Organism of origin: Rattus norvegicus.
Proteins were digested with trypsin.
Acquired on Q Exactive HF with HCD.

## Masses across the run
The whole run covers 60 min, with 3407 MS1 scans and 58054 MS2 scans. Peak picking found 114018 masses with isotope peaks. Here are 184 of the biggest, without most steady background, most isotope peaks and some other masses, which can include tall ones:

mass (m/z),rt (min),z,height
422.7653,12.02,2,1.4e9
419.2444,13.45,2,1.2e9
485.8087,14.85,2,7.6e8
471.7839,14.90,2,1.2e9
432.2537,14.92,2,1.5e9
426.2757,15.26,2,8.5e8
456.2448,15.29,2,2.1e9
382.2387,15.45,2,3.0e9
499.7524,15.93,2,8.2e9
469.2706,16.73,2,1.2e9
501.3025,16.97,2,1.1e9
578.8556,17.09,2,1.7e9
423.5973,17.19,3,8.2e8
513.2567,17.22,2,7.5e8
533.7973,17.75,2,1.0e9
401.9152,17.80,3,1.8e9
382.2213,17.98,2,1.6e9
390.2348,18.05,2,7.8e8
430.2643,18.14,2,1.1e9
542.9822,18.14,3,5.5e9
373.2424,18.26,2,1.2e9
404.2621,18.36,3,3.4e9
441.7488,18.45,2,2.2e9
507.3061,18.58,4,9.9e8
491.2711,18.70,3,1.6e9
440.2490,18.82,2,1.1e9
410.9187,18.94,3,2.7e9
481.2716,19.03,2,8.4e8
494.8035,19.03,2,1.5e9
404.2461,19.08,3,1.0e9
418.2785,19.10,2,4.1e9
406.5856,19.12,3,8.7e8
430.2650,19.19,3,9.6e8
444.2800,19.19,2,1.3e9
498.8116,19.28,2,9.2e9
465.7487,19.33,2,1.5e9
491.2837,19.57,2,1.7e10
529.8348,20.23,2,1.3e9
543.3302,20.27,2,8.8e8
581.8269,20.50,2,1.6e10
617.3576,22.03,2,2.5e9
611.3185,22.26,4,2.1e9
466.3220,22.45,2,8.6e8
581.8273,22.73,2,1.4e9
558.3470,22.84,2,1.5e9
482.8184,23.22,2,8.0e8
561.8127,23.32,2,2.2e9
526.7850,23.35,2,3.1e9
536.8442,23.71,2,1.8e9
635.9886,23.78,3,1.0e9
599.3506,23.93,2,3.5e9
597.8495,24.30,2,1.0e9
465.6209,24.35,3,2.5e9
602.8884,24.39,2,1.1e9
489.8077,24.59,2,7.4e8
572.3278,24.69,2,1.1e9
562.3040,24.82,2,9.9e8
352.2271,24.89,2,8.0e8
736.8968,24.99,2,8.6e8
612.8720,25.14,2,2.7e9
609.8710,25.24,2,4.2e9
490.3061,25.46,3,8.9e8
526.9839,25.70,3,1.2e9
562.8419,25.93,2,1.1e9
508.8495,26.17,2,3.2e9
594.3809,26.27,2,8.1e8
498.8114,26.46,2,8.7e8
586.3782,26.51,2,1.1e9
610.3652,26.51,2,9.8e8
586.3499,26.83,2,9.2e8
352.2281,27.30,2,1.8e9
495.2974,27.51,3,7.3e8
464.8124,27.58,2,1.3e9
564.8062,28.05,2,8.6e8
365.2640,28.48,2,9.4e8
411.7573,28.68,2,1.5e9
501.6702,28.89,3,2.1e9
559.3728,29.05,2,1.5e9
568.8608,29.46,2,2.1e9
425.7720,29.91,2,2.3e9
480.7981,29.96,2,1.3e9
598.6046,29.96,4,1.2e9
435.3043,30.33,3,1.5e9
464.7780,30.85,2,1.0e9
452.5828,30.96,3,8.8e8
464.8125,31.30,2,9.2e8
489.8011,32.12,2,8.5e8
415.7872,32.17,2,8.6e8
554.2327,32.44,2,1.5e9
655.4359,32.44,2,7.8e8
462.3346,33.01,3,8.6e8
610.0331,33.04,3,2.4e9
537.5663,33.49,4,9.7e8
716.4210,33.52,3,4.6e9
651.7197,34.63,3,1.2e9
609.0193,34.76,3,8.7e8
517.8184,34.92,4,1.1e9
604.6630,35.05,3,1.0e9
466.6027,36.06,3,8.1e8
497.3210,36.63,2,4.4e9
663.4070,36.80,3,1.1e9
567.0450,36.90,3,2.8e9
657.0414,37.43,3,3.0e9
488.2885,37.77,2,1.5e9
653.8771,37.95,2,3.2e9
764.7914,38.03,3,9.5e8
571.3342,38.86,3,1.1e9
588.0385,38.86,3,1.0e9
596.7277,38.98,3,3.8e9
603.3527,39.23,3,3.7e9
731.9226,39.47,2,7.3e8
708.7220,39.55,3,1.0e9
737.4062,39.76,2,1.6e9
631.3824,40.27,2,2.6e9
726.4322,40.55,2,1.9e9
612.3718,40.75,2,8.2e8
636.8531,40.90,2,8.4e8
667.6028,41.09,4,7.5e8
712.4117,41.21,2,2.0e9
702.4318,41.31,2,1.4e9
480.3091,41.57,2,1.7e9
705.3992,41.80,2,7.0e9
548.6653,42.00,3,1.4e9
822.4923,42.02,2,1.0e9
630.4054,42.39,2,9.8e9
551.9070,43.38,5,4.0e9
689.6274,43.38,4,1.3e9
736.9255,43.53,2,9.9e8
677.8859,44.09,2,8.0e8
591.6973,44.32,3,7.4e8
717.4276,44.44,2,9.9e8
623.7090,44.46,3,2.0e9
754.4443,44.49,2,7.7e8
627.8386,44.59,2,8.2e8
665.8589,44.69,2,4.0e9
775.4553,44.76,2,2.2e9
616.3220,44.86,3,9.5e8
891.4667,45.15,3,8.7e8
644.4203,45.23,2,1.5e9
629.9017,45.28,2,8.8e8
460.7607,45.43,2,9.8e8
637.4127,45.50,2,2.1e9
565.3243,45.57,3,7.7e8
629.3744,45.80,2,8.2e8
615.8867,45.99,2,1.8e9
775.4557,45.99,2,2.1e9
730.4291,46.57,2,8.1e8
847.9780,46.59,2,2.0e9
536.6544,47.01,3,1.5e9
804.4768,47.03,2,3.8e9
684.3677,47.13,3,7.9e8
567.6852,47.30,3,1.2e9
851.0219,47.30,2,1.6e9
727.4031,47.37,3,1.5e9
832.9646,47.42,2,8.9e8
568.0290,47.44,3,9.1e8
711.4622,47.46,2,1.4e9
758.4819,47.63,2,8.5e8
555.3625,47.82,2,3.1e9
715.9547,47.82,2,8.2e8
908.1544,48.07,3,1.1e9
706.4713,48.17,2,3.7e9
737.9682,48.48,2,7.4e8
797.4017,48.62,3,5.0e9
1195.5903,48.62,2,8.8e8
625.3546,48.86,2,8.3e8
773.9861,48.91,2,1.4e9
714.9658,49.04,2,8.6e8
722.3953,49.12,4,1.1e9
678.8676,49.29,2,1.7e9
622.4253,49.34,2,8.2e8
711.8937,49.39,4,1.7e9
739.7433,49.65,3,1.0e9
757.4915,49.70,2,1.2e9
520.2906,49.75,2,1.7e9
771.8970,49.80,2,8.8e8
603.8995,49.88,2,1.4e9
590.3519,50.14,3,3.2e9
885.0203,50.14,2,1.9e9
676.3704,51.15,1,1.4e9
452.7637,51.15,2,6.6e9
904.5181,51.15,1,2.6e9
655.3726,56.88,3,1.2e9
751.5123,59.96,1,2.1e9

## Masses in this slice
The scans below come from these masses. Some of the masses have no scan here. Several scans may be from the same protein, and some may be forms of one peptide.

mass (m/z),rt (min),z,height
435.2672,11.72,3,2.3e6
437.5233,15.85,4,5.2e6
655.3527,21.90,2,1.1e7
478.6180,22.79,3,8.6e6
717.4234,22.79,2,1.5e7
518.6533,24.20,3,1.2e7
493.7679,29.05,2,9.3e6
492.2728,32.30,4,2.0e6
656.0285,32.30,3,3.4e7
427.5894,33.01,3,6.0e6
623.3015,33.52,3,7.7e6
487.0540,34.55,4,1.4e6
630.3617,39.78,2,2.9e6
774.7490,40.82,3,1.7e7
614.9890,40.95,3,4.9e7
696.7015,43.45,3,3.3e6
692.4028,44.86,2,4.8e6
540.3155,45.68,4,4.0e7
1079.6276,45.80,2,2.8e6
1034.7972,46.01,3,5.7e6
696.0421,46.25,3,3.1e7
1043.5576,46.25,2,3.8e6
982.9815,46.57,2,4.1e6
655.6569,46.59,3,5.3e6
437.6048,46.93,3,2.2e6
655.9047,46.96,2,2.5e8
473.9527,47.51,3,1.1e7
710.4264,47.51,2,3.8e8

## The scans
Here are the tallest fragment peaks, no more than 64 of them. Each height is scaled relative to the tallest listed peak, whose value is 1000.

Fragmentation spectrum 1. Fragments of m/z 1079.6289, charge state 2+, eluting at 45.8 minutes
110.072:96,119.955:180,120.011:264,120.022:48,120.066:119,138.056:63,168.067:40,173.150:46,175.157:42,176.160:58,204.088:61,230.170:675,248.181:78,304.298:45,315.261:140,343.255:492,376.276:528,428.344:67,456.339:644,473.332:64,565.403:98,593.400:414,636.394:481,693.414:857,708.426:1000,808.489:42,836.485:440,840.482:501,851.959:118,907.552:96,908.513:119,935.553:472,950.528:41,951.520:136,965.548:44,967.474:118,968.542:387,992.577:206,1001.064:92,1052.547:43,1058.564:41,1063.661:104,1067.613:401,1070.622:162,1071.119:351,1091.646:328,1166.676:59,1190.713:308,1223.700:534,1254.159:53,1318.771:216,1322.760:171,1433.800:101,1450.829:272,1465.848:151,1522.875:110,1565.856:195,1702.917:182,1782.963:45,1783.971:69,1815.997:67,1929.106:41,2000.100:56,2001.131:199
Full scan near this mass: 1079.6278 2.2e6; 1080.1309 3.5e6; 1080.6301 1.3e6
Matched peaks: y1 376.276, y3 636.394, y4 693.414, y5 840.482, y6 968.542, y7 1067.613, y8 1166.676, y9 1223.700, y10 1322.760, y11 1450.829, y12 1565.856, y13 1702.917, y13^2 851.959, y14 1815.997, b1 343.255, b2 456.339, b3 593.400, b4 708.426, b5 836.485, b6 935.553, b7 992.577, b8 1091.646, b9 1190.713, b10 1318.771, b11 1465.848, b14 1782.963, y6-NH3 951.520, y11-NH3 1433.800, a1 315.261, a2 428.344, a3 565.403, a5 808.489, precursor-H2O^2 1070.622, precursor-NH3^2 1071.119, imm(H) 110.072, tag ion 230.170, b14 iso1 1783.971
Assignment: (tmt)-LLHDQVGVVQFGPYK(tmt) (confidence 99%)

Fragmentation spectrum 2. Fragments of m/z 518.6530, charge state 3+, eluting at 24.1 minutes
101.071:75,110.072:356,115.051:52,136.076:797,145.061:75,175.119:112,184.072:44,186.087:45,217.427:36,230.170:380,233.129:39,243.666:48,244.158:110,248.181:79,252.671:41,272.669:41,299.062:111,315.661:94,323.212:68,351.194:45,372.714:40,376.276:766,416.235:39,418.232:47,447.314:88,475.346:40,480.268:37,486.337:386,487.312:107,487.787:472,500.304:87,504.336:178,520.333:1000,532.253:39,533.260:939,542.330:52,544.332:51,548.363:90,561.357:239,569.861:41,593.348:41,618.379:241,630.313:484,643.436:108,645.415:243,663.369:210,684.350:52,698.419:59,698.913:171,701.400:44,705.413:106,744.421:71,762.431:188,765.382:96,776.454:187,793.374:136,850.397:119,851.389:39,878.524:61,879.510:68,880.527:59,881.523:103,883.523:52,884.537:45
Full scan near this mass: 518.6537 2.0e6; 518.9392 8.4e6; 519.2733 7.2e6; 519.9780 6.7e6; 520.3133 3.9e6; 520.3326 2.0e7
Matched peaks: y1 376.276, y2 475.346, y4 643.436, y8^2 569.861, b2 416.235, b4^2 351.194, b4-NH3 684.350, tag ion 230.170
Assignment: (tmt)-GEERPLPAVK(tmt) (confidence 90%)

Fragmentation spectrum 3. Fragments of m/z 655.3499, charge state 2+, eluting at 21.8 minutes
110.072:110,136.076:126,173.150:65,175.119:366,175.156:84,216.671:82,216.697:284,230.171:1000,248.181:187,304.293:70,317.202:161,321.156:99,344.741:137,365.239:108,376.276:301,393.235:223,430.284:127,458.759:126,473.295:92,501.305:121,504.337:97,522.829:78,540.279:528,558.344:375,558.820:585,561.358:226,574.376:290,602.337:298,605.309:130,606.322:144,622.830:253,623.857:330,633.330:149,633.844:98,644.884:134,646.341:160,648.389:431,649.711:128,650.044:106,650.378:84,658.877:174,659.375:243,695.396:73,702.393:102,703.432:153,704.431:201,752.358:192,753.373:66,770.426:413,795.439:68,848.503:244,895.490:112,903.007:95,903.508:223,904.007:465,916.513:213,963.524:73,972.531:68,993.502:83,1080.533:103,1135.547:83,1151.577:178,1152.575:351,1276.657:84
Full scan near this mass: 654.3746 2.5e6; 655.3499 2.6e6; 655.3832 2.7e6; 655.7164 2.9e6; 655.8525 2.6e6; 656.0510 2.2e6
Matched peaks: y1 175.119, y4 540.279, y6 752.358, y8 993.502, b1 317.202, b2 430.284, b3 558.344, b5 770.426, y2-NH3 321.156, precursor-H2O^2 646.341, imm(Y) 136.076, tag ion 230.171
Assignment: (tmt)-SLQPDTTYR (confidence 99%)

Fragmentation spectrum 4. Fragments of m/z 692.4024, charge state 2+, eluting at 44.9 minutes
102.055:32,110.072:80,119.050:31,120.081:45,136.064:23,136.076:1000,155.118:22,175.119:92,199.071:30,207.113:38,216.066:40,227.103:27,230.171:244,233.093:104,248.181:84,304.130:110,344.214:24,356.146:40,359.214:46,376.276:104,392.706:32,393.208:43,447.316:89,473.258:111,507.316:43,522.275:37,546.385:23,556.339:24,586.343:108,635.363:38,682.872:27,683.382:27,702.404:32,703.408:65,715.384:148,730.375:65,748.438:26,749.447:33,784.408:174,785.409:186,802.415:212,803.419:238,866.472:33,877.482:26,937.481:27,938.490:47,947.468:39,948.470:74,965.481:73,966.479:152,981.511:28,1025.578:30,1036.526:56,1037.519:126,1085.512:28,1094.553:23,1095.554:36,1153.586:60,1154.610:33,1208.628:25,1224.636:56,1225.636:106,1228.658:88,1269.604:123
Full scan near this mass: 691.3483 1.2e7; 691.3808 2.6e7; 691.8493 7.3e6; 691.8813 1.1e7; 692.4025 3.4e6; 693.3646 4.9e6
Matched peaks: y1 376.276, y2 507.316, y4 749.447, y6 1025.578, b1 359.214, b2 522.275, b3 635.363, b4 748.438, b5 877.482, imm(E) 102.055, imm(Y) 136.076, tag ion 230.171
Assignment: (tmt)-EYLLEMK(tmt) (confidence 99%)

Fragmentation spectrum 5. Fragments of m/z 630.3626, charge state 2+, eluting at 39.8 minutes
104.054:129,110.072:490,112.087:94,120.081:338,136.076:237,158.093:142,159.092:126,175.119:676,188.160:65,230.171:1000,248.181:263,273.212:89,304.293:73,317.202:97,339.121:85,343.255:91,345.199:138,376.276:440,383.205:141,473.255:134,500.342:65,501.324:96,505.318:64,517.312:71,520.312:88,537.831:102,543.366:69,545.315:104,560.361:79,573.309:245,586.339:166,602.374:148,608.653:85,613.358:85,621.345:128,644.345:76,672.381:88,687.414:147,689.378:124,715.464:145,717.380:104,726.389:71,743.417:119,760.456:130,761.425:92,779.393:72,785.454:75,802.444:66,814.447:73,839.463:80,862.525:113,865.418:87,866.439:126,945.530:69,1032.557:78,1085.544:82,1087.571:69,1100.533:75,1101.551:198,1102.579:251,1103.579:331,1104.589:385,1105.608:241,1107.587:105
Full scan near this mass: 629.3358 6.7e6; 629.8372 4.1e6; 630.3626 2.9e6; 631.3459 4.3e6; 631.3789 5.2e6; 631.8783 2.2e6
Matched peaks: y1 175.119, y5 517.312, y7 687.414, y8 802.444, b1 345.199, b3 573.309, b4 644.345, b5 743.417, b6 814.447, y1-NH3 158.093, b5-NH3 726.389, a1 317.202, a3 545.315, imm(R-NH3) 112.087, tag ion 230.171
Assignment: (tmt)-DIN(deam)AVAASLR (confidence 99%)

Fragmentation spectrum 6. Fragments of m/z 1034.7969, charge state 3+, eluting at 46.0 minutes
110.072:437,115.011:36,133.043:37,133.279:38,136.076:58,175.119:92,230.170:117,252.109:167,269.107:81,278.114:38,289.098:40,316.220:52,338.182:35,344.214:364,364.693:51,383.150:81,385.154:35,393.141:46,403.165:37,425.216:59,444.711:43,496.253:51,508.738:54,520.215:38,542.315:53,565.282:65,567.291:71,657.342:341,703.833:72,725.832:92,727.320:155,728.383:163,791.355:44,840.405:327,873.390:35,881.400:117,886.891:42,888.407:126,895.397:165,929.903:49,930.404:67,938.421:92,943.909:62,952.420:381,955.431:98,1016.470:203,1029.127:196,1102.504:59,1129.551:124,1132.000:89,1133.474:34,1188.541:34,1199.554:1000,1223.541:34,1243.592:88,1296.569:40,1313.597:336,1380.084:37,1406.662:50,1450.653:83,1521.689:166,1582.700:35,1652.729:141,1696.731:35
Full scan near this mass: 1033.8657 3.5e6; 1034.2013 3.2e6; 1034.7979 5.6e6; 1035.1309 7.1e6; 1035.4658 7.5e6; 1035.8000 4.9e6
Matched peaks: y1 175.119, y2 338.182, y3 425.216, y4 496.253, y5 567.291, y6 727.320, y7 840.405, y8 955.431, y9 1102.504, y10 1199.554, y11 1313.597, y12 1450.653, y12^2 725.832, y13^2 791.355, y14 1696.731, y15^2 930.404, y23^2 1380.084, b1 344.214, b3 542.315, b4 657.342, b5 728.383, b6 888.407, b7 1016.470, b8 1129.551, b9 1243.592, b10 1406.662, b11 1521.689, b12 1652.729, b13^2 895.397, b14^2 952.420, b17^2 1132.000, b18^2 1188.541, y11-NH3 1296.569, b13-NH3^2 886.891, b14-NH3^2 943.909, a1 316.220, precursor-NH3^3 1029.127, int. HN 252.109, int. MH 269.107, int. NY 278.114, int. C(cam)Q 289.098, int. MHN 383.150, int. NYD 393.141, imm(H) 110.072, imm(C(cam)) 133.043, imm(Y) 136.076, tag ion 230.170
Assignment: (tmt)-NPTDAC(cam)QLNYDMHNPFDIC(cam)AASYR (confidence 99%)

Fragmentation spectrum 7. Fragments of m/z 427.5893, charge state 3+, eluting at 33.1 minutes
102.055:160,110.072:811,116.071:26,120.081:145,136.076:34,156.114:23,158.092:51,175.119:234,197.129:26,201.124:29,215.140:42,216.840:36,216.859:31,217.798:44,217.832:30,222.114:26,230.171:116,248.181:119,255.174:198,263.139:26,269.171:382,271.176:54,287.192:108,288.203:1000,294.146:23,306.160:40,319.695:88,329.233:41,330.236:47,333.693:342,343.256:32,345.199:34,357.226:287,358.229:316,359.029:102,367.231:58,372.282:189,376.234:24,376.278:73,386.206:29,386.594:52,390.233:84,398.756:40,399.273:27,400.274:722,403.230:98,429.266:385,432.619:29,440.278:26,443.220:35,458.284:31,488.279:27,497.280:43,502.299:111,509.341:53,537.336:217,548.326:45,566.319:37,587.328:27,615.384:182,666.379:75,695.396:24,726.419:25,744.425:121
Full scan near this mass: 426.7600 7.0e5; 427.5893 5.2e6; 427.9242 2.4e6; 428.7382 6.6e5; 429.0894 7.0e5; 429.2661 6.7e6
Matched peaks: y1 175.119, y2 288.203, y3 403.230, y4 502.299, y5 615.384, y6 744.425, b1 287.192, b2 400.274, b3 537.336, b3^2 269.171, b4 666.379, b4^2 333.693, b5^2 390.233, b7^2 497.280, y1-NH3 158.092, y2-NH3 271.176, y3-NH3 386.206, y6-H2O 726.419, b7-H2O^2 488.279, a2 372.282, a3 509.341, imm(E) 102.055, imm(H) 110.072, tag ion 230.171
Assignment: (tmt)-GIHELVDIR (confidence 99%)

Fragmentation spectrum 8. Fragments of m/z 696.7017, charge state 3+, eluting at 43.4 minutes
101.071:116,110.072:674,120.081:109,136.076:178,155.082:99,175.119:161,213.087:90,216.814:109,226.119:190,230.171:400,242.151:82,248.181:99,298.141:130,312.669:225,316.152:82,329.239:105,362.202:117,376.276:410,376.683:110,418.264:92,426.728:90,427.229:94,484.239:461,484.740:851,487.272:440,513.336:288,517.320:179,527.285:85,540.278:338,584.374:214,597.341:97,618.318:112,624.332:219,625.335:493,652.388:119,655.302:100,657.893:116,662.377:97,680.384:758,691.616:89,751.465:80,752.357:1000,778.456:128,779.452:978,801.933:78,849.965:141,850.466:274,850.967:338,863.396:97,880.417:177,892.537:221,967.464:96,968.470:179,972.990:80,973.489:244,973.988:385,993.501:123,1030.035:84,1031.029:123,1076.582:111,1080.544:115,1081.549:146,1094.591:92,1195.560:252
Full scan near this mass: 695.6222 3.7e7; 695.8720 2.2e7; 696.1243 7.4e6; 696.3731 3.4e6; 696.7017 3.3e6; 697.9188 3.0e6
Matched peaks: y1 175.119, y4 540.278, y5 655.302, y6 752.357, y6^2 376.683, y7 880.417, y8 993.501, y9 1080.544, y10 1195.560, b1 329.239, b3 517.320, b4 680.384, b5 779.452, b6 892.537, b8 1094.591, y7-NH3 863.396, b4-H2O 662.377, b8-H2O 1076.582, a4 652.388, int. IN(deam)S-H2O 298.141, int. IN(deam)S 316.152, imm(Q) 101.071, imm(Y) 136.076, tag ion 230.171, y9 iso1 1081.549
Assignment: (tmt)-VTSYVIN(deam)SLQPDTTYR at M+1 (confidence 90%)

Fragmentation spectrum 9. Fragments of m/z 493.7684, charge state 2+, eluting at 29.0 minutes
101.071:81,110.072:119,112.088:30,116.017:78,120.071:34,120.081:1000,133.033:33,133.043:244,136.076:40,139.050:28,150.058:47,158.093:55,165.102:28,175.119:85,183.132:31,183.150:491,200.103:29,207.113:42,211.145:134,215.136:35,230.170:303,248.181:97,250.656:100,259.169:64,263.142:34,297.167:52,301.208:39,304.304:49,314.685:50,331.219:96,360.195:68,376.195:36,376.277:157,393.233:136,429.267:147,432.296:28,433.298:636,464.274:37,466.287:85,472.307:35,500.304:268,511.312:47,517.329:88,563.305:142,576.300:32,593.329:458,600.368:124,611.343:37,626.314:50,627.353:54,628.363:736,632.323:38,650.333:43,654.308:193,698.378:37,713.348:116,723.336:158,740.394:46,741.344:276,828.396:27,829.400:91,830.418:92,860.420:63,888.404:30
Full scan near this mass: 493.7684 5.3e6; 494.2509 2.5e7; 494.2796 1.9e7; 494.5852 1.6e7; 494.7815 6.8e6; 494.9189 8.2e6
Matched peaks: y1 175.119, y4 376.195, b2 464.274, b3 611.343, b4 698.378, y1-NH3 158.093, b3-H2O 593.329, imm(R-NH3) 112.088, imm(F) 120.081, tag ion 230.170
Assignment: (tmt)-SFFSGGR (confidence 90%)

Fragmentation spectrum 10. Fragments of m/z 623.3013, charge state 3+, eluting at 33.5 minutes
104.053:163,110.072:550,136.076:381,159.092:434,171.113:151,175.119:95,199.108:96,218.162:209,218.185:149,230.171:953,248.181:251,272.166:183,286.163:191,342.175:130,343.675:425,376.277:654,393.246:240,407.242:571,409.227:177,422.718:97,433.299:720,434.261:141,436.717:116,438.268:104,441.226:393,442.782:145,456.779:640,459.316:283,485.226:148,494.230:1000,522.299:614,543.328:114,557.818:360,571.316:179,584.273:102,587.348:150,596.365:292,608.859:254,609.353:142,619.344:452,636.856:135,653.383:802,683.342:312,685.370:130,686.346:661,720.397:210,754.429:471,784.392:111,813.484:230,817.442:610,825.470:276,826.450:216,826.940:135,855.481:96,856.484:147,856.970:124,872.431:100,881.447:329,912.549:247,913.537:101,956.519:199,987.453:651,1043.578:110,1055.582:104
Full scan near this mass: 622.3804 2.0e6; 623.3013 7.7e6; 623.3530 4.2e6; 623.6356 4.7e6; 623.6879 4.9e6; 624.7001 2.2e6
Matched peaks: y1 376.277, y3 683.342, y3^2 342.175, y4 784.392, y5 881.447, y5^2 441.226, b2 434.261, b3 571.316, b3^2 286.163, b4 686.346, b4^2 343.675, b5 872.431, b5^2 436.717, b6 987.453, b6^2 494.230, y2-CH4SO 459.316, y3-CH4SO 619.344, y4-CH4SO 720.397, y5-CH4SO 817.442, y5-CH4SO^2 409.227, b6-H2O^2 485.226, b8-H2O^2 584.273, a3 543.328, imm(M) 104.053, imm(H) 110.072, imm(W) 159.092, tag ion 230.171
Assignment: (tmt)-FGHDWDPTC(cam)M(ox)K(tmt) (confidence 99%)

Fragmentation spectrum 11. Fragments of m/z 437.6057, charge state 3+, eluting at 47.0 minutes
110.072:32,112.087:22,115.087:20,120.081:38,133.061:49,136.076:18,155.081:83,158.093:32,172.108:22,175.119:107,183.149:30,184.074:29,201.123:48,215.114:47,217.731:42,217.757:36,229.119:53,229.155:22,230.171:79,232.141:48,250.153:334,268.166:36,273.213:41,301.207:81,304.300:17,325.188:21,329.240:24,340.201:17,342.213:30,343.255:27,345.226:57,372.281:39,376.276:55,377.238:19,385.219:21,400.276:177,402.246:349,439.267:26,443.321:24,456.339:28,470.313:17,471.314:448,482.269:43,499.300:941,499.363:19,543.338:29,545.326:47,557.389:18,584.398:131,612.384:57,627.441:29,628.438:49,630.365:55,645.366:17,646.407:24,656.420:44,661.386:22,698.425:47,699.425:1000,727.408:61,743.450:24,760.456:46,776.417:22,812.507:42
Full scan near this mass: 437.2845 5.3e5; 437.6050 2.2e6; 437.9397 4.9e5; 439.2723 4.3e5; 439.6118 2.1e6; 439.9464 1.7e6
Matched peaks: y1 175.119, y2 232.141, y3 345.226, y4 402.246, y5 499.300, y5^2 250.153, y6 612.384, y7 727.408, b1 301.207, b2 400.276, b3 471.314, b4 584.398, b5 699.425, b6 812.507, y1-NH3 158.093, y2-NH3 215.114, y4-NH3 385.219, y5-NH3 482.269, a1 273.213, a2 372.281, a3 443.321, int. PG 155.081, int. ID-CO 201.123, int. ID 229.119, int. LPG 268.166, int. PGLG 325.188, imm(R-NH3) 112.087, tag ion 230.171
Assignment: (tmt)-AVAIDLPGLGR (confidence 99%)

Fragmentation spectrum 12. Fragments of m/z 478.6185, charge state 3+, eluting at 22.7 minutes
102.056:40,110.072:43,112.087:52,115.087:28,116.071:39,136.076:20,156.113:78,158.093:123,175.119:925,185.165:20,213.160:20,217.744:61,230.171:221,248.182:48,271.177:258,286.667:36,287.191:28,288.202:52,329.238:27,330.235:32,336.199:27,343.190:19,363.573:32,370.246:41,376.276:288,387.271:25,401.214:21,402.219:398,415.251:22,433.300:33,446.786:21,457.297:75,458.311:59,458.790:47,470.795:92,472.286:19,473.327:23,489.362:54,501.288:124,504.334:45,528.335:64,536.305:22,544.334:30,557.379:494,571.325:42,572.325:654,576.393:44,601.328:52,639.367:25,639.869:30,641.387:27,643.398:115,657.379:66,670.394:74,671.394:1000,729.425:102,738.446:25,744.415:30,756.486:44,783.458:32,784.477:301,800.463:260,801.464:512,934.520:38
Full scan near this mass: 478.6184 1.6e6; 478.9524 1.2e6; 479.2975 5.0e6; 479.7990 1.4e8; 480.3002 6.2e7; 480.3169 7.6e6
Matched peaks: y1 376.276, y2 489.362, y3 576.393, b1 329.238, b2 457.297, b3 528.335, b4 657.379, b5 744.415, b4-H2O 639.367, imm(E) 102.056, tag ion 230.171
Assignment: (tmt)-VQAESNSIK(tmt) (confidence 90%)

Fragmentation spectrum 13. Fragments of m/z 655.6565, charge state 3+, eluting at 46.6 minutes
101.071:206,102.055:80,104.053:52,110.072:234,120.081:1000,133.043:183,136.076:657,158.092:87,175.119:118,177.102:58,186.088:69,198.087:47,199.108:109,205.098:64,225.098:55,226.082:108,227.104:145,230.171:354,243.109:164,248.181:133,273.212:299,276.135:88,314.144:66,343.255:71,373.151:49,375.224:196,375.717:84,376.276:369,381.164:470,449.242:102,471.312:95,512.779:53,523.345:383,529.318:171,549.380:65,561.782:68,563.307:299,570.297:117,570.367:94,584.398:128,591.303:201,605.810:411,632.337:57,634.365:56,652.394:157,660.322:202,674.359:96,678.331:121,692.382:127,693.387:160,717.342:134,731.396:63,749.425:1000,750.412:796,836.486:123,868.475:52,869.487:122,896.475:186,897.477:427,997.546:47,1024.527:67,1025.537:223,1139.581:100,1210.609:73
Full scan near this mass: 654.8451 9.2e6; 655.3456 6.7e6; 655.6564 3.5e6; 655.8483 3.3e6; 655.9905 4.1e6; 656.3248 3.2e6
Matched peaks: y1 376.276, y2 523.345, y3 652.394, y4^2 375.224, b1 381.164, b3 591.303, b4 678.331, b4-H2O 660.322, b5-H2O 717.342, a3 563.307, int. PE-CO 199.108, int. PE 227.104, imm(E) 102.055, imm(F) 120.081, imm(C(cam)) 133.043, imm(Y) 136.076, tag ion 230.171
Assignment: (tmt)-C(triox)PLSGAC(cam)YSPEFK(tmt) (confidence 90%)

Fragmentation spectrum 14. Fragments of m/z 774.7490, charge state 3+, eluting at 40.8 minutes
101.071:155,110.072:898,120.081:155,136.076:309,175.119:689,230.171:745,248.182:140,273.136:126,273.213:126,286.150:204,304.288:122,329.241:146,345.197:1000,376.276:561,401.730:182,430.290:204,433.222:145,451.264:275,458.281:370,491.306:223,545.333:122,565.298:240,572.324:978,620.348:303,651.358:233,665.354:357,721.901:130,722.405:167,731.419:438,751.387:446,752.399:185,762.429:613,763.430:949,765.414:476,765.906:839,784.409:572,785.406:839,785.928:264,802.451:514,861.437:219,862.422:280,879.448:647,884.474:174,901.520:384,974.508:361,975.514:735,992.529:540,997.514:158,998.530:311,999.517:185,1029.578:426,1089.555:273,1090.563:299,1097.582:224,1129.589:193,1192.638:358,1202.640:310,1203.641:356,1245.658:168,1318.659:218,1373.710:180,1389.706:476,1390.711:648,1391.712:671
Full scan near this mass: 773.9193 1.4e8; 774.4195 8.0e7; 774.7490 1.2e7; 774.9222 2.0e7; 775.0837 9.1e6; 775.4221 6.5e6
Matched peaks: y1 376.276, y2 491.306, y3 620.348, y4 751.387, y5 879.448, y6 992.529, y7 1129.589, y7^2 565.298, b5 731.419, b6 802.451, b7 901.520, b8 1029.578, b9 1192.638, b10^2 665.354, b11^2 721.901, b12^2 785.928, y5-H2O 861.437, y5-NH3 862.422, y6-NH3 975.514, imm(Q) 101.071, imm(H) 110.072, imm(Y) 136.076, tag ion 230.171, b11^2 iso1 722.405
Assignment: (tmt)-TLATDAVQYHLQMEDK(tmt) at M+1 (confidence 99%)

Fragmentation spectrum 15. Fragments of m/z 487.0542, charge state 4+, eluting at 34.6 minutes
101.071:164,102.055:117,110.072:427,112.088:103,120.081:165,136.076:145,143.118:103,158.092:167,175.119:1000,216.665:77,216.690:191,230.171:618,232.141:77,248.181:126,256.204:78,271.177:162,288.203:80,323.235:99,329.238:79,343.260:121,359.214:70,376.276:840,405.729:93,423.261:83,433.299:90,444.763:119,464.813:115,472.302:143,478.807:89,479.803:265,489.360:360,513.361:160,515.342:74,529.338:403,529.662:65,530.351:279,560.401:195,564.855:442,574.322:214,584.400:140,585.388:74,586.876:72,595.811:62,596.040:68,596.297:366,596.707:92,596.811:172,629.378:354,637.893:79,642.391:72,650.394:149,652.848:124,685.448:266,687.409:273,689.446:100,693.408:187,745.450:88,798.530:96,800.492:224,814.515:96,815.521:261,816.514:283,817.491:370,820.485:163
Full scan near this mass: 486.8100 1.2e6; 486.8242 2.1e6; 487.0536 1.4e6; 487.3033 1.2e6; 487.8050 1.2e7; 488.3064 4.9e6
Matched peaks: y1 376.276, y2 489.360, y3 560.401, y5 817.491, b3^2 423.261, b4^2 479.803, b5^2 529.338, b6^2 564.855, b7^2 629.378, b8^2 693.408, imm(Q) 101.071, imm(E) 102.055, tag ion 230.171
Assignment: (tmt)-K(tmt)EELVAEQALK(tmt) (confidence 50%) / (tmt)-K(tmt)EELVAEQAIK(tmt) (confidence 50%)

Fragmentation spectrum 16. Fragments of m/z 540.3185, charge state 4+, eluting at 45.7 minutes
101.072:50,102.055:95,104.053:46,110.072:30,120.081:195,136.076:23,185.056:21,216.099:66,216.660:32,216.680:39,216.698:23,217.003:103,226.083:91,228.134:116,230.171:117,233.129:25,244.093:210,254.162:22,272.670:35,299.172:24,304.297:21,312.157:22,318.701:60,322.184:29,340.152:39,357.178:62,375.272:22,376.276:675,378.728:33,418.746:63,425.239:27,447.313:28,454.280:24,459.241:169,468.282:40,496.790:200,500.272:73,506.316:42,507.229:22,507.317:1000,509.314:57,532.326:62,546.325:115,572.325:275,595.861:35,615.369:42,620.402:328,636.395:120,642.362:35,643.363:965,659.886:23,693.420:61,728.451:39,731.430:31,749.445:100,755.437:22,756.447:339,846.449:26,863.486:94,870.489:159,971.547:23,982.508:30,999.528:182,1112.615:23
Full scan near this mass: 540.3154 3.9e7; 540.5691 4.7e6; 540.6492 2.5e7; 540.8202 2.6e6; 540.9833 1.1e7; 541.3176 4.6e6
The same neutral mass as scan 1, in a different charge state and at about the same time. Recurring here: scan 1's y1, y3 and y4.
Matched peaks: y1 376.276, y3 636.395, y3^2 318.701, y4 693.420, b5^2 418.746, b6^2 468.282, b7^2 496.790, b8^2 546.325, b9^2 595.861, b10^2 659.886, imm(Q) 101.072, imm(H) 110.072, imm(F) 120.081, imm(Y) 136.076, tag ion 230.171
Assignment: (tmt)-LLHDQVGVVQFGPYK(tmt) (confidence 99%)

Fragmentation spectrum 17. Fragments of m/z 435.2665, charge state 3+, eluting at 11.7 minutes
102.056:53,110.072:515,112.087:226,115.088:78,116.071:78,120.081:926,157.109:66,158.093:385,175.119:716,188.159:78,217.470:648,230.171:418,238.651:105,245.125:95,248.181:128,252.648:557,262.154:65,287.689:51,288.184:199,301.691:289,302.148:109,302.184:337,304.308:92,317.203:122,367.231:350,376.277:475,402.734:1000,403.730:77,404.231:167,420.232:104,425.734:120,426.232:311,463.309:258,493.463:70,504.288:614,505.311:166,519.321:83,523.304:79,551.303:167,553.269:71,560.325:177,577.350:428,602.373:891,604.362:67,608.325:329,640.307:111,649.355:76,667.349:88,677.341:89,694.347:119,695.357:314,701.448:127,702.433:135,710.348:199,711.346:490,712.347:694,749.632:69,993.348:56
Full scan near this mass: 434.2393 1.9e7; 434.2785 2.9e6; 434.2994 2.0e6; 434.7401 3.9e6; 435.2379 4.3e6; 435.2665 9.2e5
Matched peaks: y1 376.277, y2 505.311, y3 602.373, y3^2 301.691, y4 701.448, b1 367.231, b2 504.288, b2^2 252.648, b3^2 302.184, b4 702.433, imm(E) 102.056, imm(H) 110.072, tag ion 230.171
Assignment: (tmt)-HHVVPEK(tmt) (confidence 90%)

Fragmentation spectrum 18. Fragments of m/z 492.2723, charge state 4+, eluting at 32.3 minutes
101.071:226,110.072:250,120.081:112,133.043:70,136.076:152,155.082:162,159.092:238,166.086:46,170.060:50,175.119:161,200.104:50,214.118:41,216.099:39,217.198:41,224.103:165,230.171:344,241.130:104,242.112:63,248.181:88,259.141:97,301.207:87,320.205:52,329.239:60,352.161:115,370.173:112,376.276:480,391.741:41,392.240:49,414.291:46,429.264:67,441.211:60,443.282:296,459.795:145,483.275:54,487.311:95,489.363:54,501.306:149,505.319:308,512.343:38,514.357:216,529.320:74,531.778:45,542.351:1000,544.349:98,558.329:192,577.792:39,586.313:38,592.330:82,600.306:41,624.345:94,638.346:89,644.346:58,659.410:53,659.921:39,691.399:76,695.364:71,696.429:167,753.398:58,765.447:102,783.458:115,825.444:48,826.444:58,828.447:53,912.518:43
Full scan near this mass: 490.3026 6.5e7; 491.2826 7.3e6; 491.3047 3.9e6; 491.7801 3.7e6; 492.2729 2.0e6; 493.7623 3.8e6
Matched peaks: y1 376.276, y2 505.319, y3 691.399, b1 301.207, b2 414.291, b3 529.320, b4 644.346, b5^2 501.306, b6^2 558.329, b7^2 638.346, y2-H2O 487.311, imm(C(cam)) 133.043, imm(W) 159.092, tag ion 230.171
Assignment: (tmt)-ALDDK(tmt)NC(cam)WEK(tmt) (confidence 99%)

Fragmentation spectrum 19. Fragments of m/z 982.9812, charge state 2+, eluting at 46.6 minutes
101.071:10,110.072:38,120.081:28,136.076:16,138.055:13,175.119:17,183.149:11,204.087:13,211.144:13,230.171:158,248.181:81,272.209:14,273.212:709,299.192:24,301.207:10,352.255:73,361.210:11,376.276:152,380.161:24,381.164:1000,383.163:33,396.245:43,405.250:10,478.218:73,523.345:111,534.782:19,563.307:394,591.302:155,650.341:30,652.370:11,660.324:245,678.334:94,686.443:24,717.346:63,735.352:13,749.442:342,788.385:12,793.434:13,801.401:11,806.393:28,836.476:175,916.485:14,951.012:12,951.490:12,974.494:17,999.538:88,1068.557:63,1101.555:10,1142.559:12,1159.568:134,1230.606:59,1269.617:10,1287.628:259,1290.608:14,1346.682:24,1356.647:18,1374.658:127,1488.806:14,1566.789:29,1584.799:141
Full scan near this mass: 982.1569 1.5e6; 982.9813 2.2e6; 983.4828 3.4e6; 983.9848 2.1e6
Same neutral mass as scan 13, at another charge and at about the same time. Recurring here: that scan's b1, b3, b4, y1 and y2.
Matched peaks: y1 376.276, y2 523.345, y4 749.442, y5 836.476, y6 999.538, y7 1159.568, y8 1230.606, y9 1287.628, y10 1374.658, y12 1584.799, b1 381.164, b2 478.218, b3 591.302, b4 678.334, b5 735.352, b6 806.393, y9-H2O 1269.617, y10-H2O 1356.647, y12-H2O 1566.789, b4-H2O 660.324, b5-H2O 717.346, b6-H2O 788.385, a3 563.307, a4 650.341, int. PL-CO 183.149, int. PL 211.144, imm(F) 120.081, imm(Y) 136.076, tag ion 230.171
Assignment: (tmt)-C(triox)PLSGAC(cam)YSPEFK(tmt) (confidence 90%)

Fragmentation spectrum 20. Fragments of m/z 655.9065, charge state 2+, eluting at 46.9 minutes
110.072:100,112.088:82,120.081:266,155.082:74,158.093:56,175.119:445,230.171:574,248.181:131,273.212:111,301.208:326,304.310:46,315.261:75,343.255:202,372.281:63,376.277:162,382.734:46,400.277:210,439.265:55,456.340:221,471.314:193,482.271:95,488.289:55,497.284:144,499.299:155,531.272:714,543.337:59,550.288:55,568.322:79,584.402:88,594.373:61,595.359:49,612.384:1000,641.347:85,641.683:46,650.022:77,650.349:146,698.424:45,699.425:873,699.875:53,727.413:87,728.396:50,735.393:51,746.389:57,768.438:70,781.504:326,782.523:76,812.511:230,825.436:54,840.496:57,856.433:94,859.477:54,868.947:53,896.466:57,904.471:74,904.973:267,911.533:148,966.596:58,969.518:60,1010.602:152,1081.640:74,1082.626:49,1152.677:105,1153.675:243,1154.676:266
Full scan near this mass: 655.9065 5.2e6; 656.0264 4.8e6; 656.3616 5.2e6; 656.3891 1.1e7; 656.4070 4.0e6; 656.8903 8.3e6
The same neutral mass as scan 11, at another charge and at about the same time. The peaks in common include that scan's b3, b4, b5, b6, y1, y5, y6 and y7.
Matched peaks: y1 175.119, y5 499.299, y6 612.384, y7 727.413, y8 840.496, y9 911.533, y10 1010.602, b1 301.208, b2 400.277, b3 471.314, b4 584.402, b5 699.425, b6 812.511, y1-NH3 158.093, y5-NH3 482.271, y6-NH3 595.359, a1 273.212, a2 372.281, int. PG 155.082, imm(R-NH3) 112.088, tag ion 230.171
Assignment: (tmt)-AVAIDLPGLGR (confidence 99%)

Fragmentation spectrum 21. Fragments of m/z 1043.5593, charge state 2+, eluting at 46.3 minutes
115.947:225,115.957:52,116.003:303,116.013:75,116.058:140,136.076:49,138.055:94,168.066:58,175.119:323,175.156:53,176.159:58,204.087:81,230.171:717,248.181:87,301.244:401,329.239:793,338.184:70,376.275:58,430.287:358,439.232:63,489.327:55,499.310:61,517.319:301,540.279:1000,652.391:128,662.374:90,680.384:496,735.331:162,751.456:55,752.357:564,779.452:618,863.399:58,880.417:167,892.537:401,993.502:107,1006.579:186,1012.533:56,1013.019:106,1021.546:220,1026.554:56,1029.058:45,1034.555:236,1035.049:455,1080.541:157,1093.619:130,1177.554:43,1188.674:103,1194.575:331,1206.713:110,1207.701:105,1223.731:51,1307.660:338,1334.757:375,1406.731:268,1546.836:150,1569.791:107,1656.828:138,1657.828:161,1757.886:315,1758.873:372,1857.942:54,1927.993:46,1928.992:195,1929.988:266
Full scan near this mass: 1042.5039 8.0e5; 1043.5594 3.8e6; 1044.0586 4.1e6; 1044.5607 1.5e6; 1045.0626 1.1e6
Against scan 3, this peptide measures about 776.42 Da heavier. Recurring here: scan 3's y1, y4, y6 and y8. Moved by the same mass: that scan's b1 to 1093.619 (b8 here), b3 to 1334.757 (b10 here), b5 to 1546.836 (b12 here).
Matched peaks: y1 175.119, y2 338.184, y3 439.232, y4 540.279, y6 752.357, y7 880.417, y8 993.502, y9 1080.541, y10 1194.575, y11 1307.660, y12 1406.731, y13 1569.791, y14 1656.828, y15 1757.886, b1 329.239, b2 430.287, b3 517.319, b4 680.384, b5 779.452, b6 892.537, b7 1006.579, b8 1093.619, b10 1334.757, b12 1546.836, y6-NH3 735.331, y7-NH3 863.399, y10-NH3 1177.554, b3-H2O 499.310, b4-H2O 662.374, a1 301.244, a3 489.327, a4 652.391, a5 751.456, precursor-H2O^2 1034.555, precursor-NH3^2 1035.049, imm(Y) 136.076, tag ion 230.171, y14 iso1 1657.828
Assignment: (tmt)-VTSYVINSLQPDTTYR (confidence 99%)

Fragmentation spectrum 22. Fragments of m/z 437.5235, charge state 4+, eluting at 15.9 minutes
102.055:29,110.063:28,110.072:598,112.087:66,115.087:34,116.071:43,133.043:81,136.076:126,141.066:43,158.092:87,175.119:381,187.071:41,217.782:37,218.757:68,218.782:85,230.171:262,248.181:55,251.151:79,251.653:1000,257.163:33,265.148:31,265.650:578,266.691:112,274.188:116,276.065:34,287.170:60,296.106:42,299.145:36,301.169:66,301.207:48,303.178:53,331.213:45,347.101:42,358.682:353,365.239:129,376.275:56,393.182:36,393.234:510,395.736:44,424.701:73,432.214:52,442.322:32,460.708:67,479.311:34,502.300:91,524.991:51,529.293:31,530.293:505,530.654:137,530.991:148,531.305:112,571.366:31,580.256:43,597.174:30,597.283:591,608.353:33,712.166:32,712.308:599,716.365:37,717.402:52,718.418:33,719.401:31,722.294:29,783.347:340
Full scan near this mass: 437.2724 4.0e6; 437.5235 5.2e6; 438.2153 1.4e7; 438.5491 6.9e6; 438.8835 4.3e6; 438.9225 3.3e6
Matched peaks: y1 175.119, y2^2 266.691, y3^2 331.213, y4^2 395.736, b4^2 479.311, b6^2 608.353, b7^3 524.991, y1-NH3 158.092, imm(E) 102.055, imm(R-NH3) 112.087, tag ion 230.171
Assignment: (tmt)-LQK(tmt)EEEK(tmt)R (confidence 90%)

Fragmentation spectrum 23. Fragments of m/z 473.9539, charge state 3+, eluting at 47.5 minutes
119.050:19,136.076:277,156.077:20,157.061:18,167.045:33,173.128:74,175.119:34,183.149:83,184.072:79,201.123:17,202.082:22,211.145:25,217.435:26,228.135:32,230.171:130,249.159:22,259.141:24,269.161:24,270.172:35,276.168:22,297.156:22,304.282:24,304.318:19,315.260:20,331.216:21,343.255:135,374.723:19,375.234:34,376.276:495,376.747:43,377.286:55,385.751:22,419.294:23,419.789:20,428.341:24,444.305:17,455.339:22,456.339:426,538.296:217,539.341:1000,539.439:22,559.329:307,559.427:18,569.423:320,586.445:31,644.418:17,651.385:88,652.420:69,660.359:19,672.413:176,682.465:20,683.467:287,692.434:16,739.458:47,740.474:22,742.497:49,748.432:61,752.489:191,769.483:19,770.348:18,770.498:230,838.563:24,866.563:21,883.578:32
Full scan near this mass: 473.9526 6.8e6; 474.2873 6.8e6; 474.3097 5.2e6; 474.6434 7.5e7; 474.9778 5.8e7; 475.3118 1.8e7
Matched peaks: y1 175.119, y2 276.168, y3 375.234, y4 538.296, y5 651.385, y6 748.432, y6^2 374.723, b1 331.216, b2 444.305, b3 559.329, b4 672.413, y2-NH3 259.141, a4 644.418, imm(Y) 136.076, tag ion 230.171
Assignment: (tmt)-TLDLPIYVTR (confidence 99%)
Further peaks fit a co-eluting peptide: (tmt)-LIINSLYK(tmt), 3+, precursor 474.64. Ions: y1 376.276, b2 456.339, y2 539.341, b3 569.423, y3 652.420, b4 683.467, y4 739.458, b5 770.498, b6 883.578

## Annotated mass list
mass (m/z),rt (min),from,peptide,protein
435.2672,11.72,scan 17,(tmt)-HHVVPEK(tmt),Plxnb1
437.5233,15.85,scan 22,(tmt)-LQK(tmt)EEEK(tmt)R,Acbd3
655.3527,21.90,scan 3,(tmt)-SLQPDTTYR,Fndc3a
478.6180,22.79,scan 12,(tmt)-VQAESNSIK(tmt),Fndc3a
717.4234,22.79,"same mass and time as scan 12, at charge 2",(tmt)-VQAESNSIK(tmt),Fndc3a
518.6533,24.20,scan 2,(tmt)-GEERPLPAVK(tmt),Brd8
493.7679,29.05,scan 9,(tmt)-SFFSGGR,Plxnb1
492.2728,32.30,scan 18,(tmt)-ALDDK(tmt)NC(cam)WEK(tmt),Copa
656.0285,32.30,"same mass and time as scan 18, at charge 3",(tmt)-ALDDK(tmt)NC(cam)WEK(tmt),Copa
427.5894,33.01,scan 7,(tmt)-GIHELVDIR,Brd8
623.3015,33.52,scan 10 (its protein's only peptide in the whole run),(tmt)-FGHDWDPTC(cam)M(ox)K(tmt),Txnl4a (rests on one peptide)
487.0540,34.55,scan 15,(tmt)-K(tmt)EELVAEQALK(tmt) (I or L uncertain),Bzw1 (or a close relative)
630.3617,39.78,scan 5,(tmt)-DIN(deam)AVAASLR,Bzw1
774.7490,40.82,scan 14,(tmt)-TLATDAVQYHLQMEDK(tmt) at M+1,Fndc3a
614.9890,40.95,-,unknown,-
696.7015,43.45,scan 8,(tmt)-VTSYVIN(deam)SLQPDTTYR at M+1,Fndc3a
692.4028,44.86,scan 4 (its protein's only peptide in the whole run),(tmt)-EYLLEMK(tmt),Abca8a (rests on one peptide)
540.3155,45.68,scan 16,(tmt)-LLHDQVGVVQFGPYK(tmt),Copa
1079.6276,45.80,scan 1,(tmt)-LLHDQVGVVQFGPYK(tmt),Copa
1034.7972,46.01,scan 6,(tmt)-NPTDAC(cam)QLNYDMHNPFDIC(cam)AASYR,Copa
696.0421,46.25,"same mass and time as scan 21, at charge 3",(tmt)-VTSYVINSLQPDTTYR,Fndc3a
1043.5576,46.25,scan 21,(tmt)-VTSYVINSLQPDTTYR,Fndc3a
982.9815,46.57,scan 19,(tmt)-C(triox)PLSGAC(cam)YSPEFK(tmt),Copa
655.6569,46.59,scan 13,(tmt)-C(triox)PLSGAC(cam)YSPEFK(tmt),Copa
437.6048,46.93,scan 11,(tmt)-AVAIDLPGLGR,Abhd14b
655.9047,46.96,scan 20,(tmt)-AVAIDLPGLGR,Abhd14b
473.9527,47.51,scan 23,(tmt)-TLDLPIYVTR,Copa
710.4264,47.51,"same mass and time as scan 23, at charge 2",(tmt)-TLDLPIYVTR,Copa

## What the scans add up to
- Scans 1, 6, 13, 16, 18, 19 and 23: 5 peptides of Coatomer subunit alpha (Copa, G3V6T1). These scans cover residues 566-575, 670-679, 945-959, 1154-1177 and 1188-1200 of its 1227 residues.
- Scans 2 and 7: 2 peptides of Bromodomain containing 8 (Brd8, A0A8I6ATL0). These scans cover residues 567-575 and 639-648 of its 1206 residues.
- Scans 3, 8, 12, 14 and 21: 4 peptides of Fibronectin type III domain containing 3a (Fndc3a, A0A8I6AXU9). These scans cover residues 367-375, 930-945 and 998-1013 of its 1218 residues.
- Scans 5 and 15: 2 peptides of eIF5-mimic protein 2 (Bzw1, Q6P7P5). These scans cover residues 198-207 and 309-319 of its 419 residues. 1 of the peptides could also come from a close relative.
- Scans 9 and 17: 2 peptides of Plexin-B1 (Plxnb1, D3ZDX5). These scans cover residues 1260-1266 and 1302-1308 of its 2121 residues.